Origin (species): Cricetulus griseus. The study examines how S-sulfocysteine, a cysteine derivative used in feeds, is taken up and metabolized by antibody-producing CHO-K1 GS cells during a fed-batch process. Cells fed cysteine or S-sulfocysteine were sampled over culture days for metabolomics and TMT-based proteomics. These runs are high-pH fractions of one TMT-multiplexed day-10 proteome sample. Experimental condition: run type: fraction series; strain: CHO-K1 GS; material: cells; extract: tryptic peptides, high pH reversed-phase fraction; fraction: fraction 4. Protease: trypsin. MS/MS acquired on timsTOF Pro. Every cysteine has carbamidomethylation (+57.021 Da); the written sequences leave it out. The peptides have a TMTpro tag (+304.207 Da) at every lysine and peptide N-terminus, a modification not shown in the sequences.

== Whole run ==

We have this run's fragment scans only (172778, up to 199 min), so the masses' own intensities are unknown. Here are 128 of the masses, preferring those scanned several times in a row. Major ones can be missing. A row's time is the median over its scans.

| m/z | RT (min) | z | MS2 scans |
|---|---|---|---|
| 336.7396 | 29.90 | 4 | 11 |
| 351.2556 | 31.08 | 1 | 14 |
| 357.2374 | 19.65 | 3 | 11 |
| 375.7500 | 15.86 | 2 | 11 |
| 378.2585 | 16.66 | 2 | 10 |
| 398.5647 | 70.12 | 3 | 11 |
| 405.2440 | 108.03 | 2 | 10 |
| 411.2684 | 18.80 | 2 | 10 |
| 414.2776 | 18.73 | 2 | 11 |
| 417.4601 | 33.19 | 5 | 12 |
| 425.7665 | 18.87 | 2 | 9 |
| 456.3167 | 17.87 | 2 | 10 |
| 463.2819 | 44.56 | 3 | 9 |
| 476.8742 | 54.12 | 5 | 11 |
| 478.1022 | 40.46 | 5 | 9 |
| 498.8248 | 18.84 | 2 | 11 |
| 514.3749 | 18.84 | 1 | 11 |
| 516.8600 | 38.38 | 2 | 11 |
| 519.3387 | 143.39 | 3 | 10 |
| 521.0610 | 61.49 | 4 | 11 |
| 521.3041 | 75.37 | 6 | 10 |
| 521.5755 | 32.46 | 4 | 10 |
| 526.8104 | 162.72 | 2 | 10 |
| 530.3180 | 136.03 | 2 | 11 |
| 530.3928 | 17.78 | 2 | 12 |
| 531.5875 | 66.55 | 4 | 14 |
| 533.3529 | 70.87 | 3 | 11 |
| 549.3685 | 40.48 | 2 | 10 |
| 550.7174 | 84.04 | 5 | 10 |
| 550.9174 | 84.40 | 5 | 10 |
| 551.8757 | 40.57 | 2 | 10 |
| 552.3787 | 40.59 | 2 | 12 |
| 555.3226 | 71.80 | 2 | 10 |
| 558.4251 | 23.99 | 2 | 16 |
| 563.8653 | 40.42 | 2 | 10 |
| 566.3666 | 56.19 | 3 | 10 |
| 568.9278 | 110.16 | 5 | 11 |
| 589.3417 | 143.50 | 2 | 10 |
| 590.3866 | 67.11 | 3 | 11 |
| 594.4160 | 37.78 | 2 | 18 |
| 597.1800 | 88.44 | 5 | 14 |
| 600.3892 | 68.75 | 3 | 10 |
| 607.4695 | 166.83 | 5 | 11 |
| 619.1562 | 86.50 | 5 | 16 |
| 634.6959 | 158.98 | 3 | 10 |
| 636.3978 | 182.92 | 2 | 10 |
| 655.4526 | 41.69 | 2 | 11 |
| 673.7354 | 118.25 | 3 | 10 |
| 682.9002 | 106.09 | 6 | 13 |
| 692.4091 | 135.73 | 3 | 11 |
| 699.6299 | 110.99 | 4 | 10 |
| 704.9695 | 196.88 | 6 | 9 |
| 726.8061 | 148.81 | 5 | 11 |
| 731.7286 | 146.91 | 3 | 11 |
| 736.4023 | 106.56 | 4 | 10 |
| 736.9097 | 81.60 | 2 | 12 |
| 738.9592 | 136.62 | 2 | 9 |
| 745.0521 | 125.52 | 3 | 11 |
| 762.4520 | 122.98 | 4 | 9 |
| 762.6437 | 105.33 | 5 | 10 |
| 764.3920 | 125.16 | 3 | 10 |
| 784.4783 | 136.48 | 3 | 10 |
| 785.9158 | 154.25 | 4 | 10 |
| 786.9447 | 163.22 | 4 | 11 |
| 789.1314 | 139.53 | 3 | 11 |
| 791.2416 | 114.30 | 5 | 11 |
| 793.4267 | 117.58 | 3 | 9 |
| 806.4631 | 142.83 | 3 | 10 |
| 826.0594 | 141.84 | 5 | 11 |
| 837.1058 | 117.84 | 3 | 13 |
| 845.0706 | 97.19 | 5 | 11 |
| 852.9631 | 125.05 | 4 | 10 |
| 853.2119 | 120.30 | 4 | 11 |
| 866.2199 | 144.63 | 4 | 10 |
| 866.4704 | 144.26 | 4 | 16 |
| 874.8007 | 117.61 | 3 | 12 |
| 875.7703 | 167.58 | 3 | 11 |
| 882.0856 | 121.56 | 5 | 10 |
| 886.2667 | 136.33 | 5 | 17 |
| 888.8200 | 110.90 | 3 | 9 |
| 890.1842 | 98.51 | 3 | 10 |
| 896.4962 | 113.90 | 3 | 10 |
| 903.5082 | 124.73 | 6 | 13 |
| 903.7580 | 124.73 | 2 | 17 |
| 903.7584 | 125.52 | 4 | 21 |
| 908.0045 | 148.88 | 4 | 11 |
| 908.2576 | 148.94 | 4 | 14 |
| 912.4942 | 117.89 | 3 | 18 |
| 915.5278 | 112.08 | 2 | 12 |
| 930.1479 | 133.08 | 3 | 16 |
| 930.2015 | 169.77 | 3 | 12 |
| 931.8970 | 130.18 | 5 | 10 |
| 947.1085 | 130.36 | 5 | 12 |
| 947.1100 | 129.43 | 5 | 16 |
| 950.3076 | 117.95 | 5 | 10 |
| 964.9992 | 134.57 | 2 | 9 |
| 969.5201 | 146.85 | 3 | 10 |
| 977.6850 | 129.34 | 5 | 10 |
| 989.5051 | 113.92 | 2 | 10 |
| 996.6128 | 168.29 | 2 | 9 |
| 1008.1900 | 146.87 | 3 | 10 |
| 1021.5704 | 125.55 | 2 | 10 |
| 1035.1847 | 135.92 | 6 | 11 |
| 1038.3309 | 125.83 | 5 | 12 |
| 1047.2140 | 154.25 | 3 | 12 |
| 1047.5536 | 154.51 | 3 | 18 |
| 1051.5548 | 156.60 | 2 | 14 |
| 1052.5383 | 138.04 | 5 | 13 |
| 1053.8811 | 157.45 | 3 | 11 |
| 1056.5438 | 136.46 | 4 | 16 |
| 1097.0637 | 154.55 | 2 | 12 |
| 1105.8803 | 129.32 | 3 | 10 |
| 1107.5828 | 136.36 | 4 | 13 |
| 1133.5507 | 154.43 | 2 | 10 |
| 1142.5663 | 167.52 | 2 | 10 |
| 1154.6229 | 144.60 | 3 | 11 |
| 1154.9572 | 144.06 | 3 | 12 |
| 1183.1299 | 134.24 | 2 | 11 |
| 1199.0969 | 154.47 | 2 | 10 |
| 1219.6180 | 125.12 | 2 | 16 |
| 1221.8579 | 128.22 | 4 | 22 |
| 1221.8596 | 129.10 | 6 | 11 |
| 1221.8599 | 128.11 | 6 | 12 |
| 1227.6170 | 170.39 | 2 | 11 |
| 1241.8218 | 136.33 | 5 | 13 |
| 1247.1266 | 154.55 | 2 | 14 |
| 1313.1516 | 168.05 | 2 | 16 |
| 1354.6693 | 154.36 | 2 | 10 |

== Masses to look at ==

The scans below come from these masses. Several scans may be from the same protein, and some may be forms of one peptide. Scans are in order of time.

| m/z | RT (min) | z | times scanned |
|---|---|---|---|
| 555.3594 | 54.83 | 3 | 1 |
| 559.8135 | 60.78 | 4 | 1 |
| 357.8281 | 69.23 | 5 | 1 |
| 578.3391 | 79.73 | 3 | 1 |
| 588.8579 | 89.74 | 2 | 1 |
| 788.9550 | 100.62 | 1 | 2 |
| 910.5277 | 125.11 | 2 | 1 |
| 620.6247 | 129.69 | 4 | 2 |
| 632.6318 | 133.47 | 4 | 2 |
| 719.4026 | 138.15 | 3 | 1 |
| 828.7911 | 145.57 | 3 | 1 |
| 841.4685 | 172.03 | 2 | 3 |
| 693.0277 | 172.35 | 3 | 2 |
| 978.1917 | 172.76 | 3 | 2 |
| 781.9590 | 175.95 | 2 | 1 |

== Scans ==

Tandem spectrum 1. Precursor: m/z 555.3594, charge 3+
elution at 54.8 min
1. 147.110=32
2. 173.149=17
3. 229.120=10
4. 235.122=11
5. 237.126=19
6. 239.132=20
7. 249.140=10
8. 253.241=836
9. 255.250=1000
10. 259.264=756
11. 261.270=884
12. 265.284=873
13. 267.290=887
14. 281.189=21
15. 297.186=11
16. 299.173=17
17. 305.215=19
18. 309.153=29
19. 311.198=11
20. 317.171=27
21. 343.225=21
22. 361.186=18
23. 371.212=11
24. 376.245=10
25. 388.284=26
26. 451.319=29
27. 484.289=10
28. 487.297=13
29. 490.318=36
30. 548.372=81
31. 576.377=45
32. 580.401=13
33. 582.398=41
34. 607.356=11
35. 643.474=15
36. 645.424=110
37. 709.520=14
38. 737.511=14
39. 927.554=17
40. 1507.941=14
Annotated peaks: 451.319 (y1 +K); 548.372 (y2 +P); 645.424 (y3 +P); 927.554 (y6 +PGQ); 737.511 (b1 +K); 709.520 (a1); 305.215 (whole tag)
Call: KPGQPPK, medium, 65%; alternatively anything else, very low, 35%

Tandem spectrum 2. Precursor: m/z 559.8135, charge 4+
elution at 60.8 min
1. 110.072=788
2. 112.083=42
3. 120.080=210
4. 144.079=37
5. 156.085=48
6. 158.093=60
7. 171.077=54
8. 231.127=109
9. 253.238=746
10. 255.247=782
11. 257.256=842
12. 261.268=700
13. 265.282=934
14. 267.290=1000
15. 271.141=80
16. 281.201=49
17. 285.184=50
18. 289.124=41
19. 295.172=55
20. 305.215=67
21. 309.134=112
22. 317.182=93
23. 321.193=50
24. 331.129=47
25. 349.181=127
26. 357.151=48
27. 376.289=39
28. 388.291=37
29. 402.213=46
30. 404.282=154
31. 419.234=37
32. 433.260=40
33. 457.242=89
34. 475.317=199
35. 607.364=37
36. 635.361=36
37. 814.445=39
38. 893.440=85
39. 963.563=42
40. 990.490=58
Annotated peaks: 419.234 (y3 +PFR); 893.440 (y9); 990.490 (y10 +P); 404.282 (b1 +V); 475.317 (b2 +A); 814.445 (b5 +HSD); 158.093 (y1-NH3); 402.213 (y3-NH3); 376.289 (a1); 635.361 (internal SDK); 110.072 (imm. H); 120.080 (imm. F); 305.215 (whole tag)
Call: VAHSDKPGSTSAAPFR, fairly high, 90%

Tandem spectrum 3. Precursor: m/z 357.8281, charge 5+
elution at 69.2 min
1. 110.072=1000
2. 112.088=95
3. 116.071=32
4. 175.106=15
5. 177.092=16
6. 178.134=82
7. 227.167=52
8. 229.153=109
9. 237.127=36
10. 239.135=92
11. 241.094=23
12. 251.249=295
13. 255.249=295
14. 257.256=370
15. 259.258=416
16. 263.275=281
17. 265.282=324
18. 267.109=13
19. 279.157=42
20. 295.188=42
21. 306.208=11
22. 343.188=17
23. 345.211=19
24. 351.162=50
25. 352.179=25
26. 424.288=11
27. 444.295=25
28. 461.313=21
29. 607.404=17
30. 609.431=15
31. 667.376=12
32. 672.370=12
Annotated peaks: none
Call: unassigned

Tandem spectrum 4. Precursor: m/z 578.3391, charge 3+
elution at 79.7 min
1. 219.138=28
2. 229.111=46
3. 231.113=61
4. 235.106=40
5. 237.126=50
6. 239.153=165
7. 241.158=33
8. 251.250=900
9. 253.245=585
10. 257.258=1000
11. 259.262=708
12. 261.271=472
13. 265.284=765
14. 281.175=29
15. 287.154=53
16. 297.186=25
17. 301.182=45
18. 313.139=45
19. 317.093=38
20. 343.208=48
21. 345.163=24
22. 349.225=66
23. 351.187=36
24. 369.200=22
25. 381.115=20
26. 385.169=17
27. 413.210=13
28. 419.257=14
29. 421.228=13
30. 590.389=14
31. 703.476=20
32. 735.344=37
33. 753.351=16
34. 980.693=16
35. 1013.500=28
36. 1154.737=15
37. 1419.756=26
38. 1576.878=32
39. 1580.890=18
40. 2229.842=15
Annotated peaks: 1154.737 (y7); 419.257 (b1 +N); 753.351 (b4 +CSS); 1013.500 (b6 +FL); 590.389 (y2-NH3); 703.476 (y3-NH3); 735.344 (b4-H2O)
Call: NCSSFLIKR, fairly high, 90%

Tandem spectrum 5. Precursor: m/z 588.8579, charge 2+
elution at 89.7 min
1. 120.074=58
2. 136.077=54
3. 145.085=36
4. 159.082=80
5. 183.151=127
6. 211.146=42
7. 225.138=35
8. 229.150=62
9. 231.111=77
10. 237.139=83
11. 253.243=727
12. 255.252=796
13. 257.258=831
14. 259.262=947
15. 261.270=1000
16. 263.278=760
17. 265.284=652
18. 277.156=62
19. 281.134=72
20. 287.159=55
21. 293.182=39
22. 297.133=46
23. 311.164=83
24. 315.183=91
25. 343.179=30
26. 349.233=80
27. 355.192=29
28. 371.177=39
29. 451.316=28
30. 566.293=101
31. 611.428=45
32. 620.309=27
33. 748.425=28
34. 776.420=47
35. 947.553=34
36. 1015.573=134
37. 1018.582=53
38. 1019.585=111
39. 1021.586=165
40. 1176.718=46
Annotated peaks: 611.428 (y5); 566.293 (b2 +TC); 776.420 (b4 +PL)
Call: TCPLLLR, fairly high, 90%

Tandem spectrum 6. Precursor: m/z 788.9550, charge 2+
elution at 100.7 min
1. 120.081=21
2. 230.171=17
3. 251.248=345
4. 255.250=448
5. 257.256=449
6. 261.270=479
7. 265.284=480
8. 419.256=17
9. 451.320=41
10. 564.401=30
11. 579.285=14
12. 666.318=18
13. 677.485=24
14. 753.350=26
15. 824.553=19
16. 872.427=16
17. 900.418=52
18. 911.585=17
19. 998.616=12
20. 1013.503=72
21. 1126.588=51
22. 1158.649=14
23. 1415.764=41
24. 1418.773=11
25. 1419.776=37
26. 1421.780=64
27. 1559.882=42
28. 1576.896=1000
Against scan 4, this peptide measures about 156.10 Da lighter. The peaks in common include scan 4's b1, b4 and b6. Shifted by that mass: scan 4's y7 to 998.616 (y6 here).
Annotated peaks: 451.320 (y1 +K); 564.401 (y2 +I); 677.485 (y3 +L); 824.553 (y4 +F); 911.585 (y5 +S); 998.616 (y6 +S); 1158.649 (y7 +C); 419.256 (b1 +N); 579.285 (b2 +C); 666.318 (b3 +S); 753.350 (b4 +S); 900.418 (b5 +F); 1013.503 (b6 +L); 1126.588 (b7 +I); 872.427 (a5); 1576.896 (prec); 120.081 (imm. F)
Call: NCSSFLIK, fairly high, 90%

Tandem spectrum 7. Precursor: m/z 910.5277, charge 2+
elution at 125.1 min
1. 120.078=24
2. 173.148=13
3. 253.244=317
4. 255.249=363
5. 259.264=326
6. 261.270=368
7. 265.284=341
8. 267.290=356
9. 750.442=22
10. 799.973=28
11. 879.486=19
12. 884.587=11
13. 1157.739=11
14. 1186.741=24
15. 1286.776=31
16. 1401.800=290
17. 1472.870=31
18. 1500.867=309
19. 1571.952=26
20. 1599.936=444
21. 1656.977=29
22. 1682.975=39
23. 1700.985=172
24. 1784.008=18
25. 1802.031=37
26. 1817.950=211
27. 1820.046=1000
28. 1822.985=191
Annotated peaks: 884.587 (b2 +FK); 1286.776 (b6); 1401.800 (b7 +D); 1500.867 (b8 +V); 1599.936 (b9 +V); 1700.985 (b10 +T); 1682.975 (b10-H2O); 1472.870 (a8); 1571.952 (a9); 1820.046 (prec)
Call: FKGPFTDVVTT, high, 99%

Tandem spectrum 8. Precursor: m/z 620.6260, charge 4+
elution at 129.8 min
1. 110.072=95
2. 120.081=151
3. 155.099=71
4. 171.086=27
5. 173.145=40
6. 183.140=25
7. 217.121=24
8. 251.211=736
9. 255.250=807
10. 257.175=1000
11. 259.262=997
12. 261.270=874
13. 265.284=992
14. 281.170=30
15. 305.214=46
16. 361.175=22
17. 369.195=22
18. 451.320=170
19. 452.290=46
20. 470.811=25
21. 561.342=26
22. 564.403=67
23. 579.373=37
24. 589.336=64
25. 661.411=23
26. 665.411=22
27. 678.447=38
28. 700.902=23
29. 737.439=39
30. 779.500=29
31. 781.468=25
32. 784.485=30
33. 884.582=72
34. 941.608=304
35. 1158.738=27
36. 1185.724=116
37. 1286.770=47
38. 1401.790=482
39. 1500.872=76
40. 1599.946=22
Compared with scan 7, the neutral mass is about 659.43 Da heavier. Recurring here: that scan's b2, b6, b7, b8 and b9.
Annotated peaks: 451.320 (y1 +K); 564.403 (y2 +L); 678.447 (y3 +N); 779.500 (y4 +T); 452.290 (b1 +F); 884.582 (b2 +K); 941.608 (b3 +G); 1185.724 (b5 +PF); 1286.770 (b6 +T); 1401.790 (b7 +D); 1500.872 (b8 +V); 1599.946 (b9 +V); 661.411 (y3-NH3); 120.081 (imm. F); 305.214 (whole tag)
Call: FKGPFTDVVTTNLK, high, 99%

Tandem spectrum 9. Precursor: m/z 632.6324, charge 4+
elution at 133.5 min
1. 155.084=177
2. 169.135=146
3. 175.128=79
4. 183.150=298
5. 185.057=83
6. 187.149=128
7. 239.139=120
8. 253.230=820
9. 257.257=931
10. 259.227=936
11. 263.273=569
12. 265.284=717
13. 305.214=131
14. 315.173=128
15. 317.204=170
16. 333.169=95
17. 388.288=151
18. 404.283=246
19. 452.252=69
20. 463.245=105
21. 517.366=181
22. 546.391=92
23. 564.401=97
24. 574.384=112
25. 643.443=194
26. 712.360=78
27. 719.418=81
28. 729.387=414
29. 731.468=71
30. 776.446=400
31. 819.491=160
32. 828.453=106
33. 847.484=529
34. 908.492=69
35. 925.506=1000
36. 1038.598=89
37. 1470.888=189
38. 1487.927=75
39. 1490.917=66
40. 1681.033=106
Annotated peaks: 729.387 (y7); 828.453 (y8 +V); 925.506 (y9 +P); 1038.598 (y10 +I); 1470.888 (y11 +K); 1681.033 (y13 +PI); 404.283 (b1 +V); 517.366 (b2 +L); 719.418 (b4 +DS); 776.446 (b5 +G); 847.484 (b6 +A); 712.360 (y7-NH3); 908.492 (y9-NH3); 819.491 (a6); 643.443 (internal PIK); 305.214 (whole tag)
Call: VLDSGAPIKIPVGPETLGR, high, 99%

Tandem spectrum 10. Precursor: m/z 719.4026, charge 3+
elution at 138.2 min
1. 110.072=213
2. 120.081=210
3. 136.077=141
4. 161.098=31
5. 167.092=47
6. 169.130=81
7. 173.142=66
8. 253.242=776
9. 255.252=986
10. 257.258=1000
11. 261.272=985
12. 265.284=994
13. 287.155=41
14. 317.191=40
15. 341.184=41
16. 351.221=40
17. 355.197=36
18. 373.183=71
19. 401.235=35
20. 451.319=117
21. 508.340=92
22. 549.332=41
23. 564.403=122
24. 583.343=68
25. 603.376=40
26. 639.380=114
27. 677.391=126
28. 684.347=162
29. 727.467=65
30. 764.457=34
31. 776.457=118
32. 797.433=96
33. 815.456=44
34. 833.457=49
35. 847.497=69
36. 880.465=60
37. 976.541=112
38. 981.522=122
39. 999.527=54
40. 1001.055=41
Annotated peaks: 451.319 (y1 +K); 508.340 (y2 +G); 639.380 (y3 +M); 833.457 (y5 +GH); 549.332 (b2 +PF); 677.391 (b3 +Q); 776.457 (b4 +V); 847.497 (b5 +A); 976.541 (b6 +E); 110.072 (imm. H); 120.081 (imm. F)
Call: PFQVAEVFTGHMGK, fairly high, 95%

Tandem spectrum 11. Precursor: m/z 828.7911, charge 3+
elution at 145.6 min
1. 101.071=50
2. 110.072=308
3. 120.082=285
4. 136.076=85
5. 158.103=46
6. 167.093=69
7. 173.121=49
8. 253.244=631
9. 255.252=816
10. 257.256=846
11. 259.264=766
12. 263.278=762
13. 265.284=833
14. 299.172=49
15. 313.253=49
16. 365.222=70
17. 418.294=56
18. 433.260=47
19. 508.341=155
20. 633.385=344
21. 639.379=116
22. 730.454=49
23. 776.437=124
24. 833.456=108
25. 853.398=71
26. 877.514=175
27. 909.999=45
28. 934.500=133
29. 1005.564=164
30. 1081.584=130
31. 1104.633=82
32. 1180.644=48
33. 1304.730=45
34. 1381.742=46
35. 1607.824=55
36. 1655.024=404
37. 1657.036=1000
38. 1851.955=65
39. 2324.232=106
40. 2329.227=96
Against scan 10, the neutral mass is about 328.17 Da heavier. Shared peaks include scan 10's y2, y3 and y5. Shifted by that mass: that scan's b2 to 877.514 (b5 here), b3 to 1005.564 (b6 here), b4 to 1104.633 (b7 here), b6 to 1304.730 (b9 here).
Annotated peaks: 508.341 (y2 +GK); 639.379 (y3 +M); 776.437 (y4 +H); 833.456 (y5 +G); 934.500 (y6 +T); 1081.584 (y7 +F); 1180.644 (y8 +V); 1607.824 (y12); 1851.955 (y14 +PF); 418.294 (b1 +L); 633.385 (b3 +SQ); 730.454 (b4 +P); 877.514 (b5 +F); 1005.564 (b6 +Q); 1104.633 (b7 +V); 1304.730 (b9 +AE); 299.172 (internal QVA); 101.071 (imm. Q); 110.072 (imm. H); 120.082 (imm. F)
Call: LSQPFQVAEVFTGHMGK, high, 99%

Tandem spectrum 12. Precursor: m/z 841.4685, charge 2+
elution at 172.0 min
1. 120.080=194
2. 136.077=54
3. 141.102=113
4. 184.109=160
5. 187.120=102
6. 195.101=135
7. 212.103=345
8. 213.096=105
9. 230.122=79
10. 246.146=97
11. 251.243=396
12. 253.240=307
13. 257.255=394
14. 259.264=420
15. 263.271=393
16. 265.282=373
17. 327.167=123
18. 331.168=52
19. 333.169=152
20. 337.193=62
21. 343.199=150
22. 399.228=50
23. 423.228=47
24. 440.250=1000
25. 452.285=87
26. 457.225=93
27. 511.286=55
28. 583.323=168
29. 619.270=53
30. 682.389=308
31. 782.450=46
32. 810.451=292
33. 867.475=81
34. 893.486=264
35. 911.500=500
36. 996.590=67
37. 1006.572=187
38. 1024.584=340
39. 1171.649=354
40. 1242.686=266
Annotated peaks: 246.146 (y2 +NI); 343.199 (y3 +P); 440.250 (y4 +P); 511.286 (y5 +A); 452.285 (b1 +F); 583.323 (b2 +M); 682.389 (b3 +V); 810.451 (b4 +Q); 911.500 (b5 +T); 1024.584 (b6 +I); 1171.649 (b7 +F); 1242.686 (b8 +A); 423.228 (y4-NH3); 893.486 (b5-H2O); 1006.572 (b6-H2O); 782.450 (a4); 996.590 (a6); 184.109 (internal PN-CO); 212.103 (internal PN); 120.080 (imm. F)
Call: FMVQTIFAPPNI, high, 99%

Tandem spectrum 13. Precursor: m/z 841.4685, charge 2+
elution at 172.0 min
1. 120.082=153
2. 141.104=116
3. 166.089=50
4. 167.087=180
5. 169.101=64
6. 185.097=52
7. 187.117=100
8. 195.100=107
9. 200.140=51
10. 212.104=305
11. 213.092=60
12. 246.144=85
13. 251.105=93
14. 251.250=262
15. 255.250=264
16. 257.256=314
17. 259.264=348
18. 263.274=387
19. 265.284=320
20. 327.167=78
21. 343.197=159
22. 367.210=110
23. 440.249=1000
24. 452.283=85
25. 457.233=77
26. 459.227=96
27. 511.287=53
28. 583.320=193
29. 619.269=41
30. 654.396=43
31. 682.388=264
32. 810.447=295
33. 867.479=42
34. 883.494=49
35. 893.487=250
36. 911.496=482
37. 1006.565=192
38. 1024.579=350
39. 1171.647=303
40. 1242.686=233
Same precursor as scan 12 and at about the same time. Shared peaks include scan 12's b5, b6, b7, b8, y2, y3, y4 and y5.
Annotated peaks: 246.144 (y2 +NI); 343.197 (y3 +P); 440.249 (y4 +P); 511.287 (y5 +A); 452.283 (b1 +F); 583.320 (b2 +M); 682.388 (b3 +V); 810.447 (b4 +Q); 911.496 (b5 +T); 1024.579 (b6 +I); 1171.647 (b7 +F); 1242.686 (b8 +A); 893.487 (b5-H2O); 1006.565 (b6-H2O); 654.396 (a3); 212.104 (internal PN); 120.082 (imm. F)
Call: FMVQTIFAPPNI, high, 99%

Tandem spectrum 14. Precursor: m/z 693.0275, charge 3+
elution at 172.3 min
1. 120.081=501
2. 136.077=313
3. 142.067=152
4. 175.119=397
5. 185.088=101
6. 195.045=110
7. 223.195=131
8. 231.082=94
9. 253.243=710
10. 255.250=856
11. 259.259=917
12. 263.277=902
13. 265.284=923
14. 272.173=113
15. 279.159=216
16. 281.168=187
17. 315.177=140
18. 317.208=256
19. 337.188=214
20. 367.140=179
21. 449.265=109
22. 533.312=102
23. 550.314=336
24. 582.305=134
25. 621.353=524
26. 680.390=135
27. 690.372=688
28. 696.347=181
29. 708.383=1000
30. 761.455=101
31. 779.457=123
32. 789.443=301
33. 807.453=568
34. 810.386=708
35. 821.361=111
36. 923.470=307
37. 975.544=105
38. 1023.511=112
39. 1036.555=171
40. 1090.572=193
Annotated peaks: 175.119 (y1 +R); 680.390 (y6); 779.457 (y7 +V); 449.265 (b2 +SG); 708.383 (b5 +STA); 923.470 (b15 2+); 315.177 (y3-H2O); 761.455 (y7-H2O); 690.372 (b5-H2O); 136.077 (imm. Y)
Call: SGSTASPENYVHPLTGR, medium, 70%; alternatively anything else, very low, 30%

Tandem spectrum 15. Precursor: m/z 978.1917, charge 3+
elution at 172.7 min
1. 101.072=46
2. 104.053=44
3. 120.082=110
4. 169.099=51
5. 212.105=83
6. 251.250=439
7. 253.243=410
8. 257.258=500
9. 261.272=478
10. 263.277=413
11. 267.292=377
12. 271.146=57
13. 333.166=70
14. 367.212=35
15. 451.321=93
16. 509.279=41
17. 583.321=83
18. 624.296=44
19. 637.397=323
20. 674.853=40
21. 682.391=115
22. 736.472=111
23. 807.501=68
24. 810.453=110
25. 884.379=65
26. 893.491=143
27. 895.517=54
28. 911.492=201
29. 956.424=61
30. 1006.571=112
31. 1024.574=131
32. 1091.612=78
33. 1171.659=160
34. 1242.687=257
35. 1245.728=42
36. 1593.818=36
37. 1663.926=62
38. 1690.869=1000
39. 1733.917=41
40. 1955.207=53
Compared with scan 12, the neutral mass is about 1250.63 Da heavier. Shared peaks include that scan's b2, b3, b4, b5, b6, b7 and b8. Shifted by that mass: that scan's y3 to 1593.818 (y11 here), y4 to 1690.869 (y12 here).
Annotated peaks: 451.321 (y1 +K); 637.397 (y2 +W); 736.472 (y3 +V); 807.501 (y4 +A); 1593.818 (y11); 1690.869 (y12 +P); 583.321 (b2 +FM); 682.391 (b3 +V); 810.453 (b4 +Q); 911.492 (b5 +T); 1024.574 (b6 +I); 1171.659 (b7 +F); 1242.687 (b8 +A); 1663.926 (b12); 893.491 (b5-H2O); 1006.571 (b6-H2O); 1733.917 (b13-NH3); 624.296 (internal PPNISD); 101.072 (imm. Q); 104.053 (imm. M); 120.082 (imm. F)
Call: FMVQTIFAPPNISDMEAVWK, high, 99%

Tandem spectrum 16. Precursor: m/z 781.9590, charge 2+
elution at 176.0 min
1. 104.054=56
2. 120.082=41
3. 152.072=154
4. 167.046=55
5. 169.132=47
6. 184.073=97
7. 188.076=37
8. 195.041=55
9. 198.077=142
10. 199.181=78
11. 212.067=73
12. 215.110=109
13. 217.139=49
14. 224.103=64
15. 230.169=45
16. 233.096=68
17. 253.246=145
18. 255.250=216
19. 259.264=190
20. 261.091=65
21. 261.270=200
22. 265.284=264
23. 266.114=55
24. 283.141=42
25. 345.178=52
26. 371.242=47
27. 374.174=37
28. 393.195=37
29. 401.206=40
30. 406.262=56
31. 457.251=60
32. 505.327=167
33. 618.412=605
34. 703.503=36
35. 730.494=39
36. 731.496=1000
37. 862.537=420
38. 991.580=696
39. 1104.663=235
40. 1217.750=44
Annotated peaks: 406.262 (b1 +T); 505.327 (b2 +V); 618.412 (b3 +L); 731.496 (b4 +I); 862.537 (b5 +M); 991.580 (b6 +E); 1104.663 (b7 +L); 1217.750 (b8 +I); 703.503 (a4); 233.096 (internal ME-CO); 261.091 (internal ME); 374.174 (internal IME); 104.054 (imm. M)
Call: TVLIMELINNV, high, 99%

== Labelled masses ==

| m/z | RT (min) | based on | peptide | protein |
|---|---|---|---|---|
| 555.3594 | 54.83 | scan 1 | KPGQPPK (uncertain) | - |
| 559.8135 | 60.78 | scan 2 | VAHSDKPGSTSAAPFR | Vapa |
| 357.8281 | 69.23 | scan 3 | unassigned | - |
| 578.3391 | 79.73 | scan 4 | NCSSFLIKR | Rpl28 |
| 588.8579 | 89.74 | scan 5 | TCPLLLR | Sap18 |
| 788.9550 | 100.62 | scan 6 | NCSSFLIK | Rpl28 |
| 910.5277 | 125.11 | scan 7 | FKGPFTDVVTT | Vapa |
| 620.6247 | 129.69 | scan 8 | FKGPFTDVVTTNLK | Vapa |
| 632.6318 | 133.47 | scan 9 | VLDSGAPIKIPVGPETLGR | ATP synthase subunit beta (G3HRN0) |
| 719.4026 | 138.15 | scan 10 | PFQVAEVFTGHMGK | ATP synthase subunit beta (G3HRN0) |
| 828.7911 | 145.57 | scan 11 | LSQPFQVAEVFTGHMGK | ATP synthase subunit beta (G3HRN0) |
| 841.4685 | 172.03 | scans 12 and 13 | FMVQTIFAPPNI | Vapa |
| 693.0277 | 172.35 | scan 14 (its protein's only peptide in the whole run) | SGSTASPENYVHPLTGR (uncertain) | Shank2, if the peptide is right (rests on one peptide) |
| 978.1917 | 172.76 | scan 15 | FMVQTIFAPPNISDMEAVWK | Vapa |
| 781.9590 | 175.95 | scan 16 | TVLIMELINNV | ATP synthase subunit beta (G3HRN0) |

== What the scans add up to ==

- Scans 2, 7, 8, 12, 13 and 15: 5 peptides of Vesicle-associated membrane protein-associated protein A (Vapa, A0A9J7FD42). These scans cover residues 25-38, 95-114 and 247-262 of its 290 residues.
- Scans 4 and 6: 2 peptides of Large ribosomal subunit protein eL28 (Rpl28, A0A061HU34). These scans cover residues 12-20 of its 137 residues.
- Scans 9, 10, 11 and 16: 4 peptides of ATP synthase subunit beta (I79_013474, G3HRN0). These scans cover residues 130-148, 218-228 and 469-485 of its 534 residues.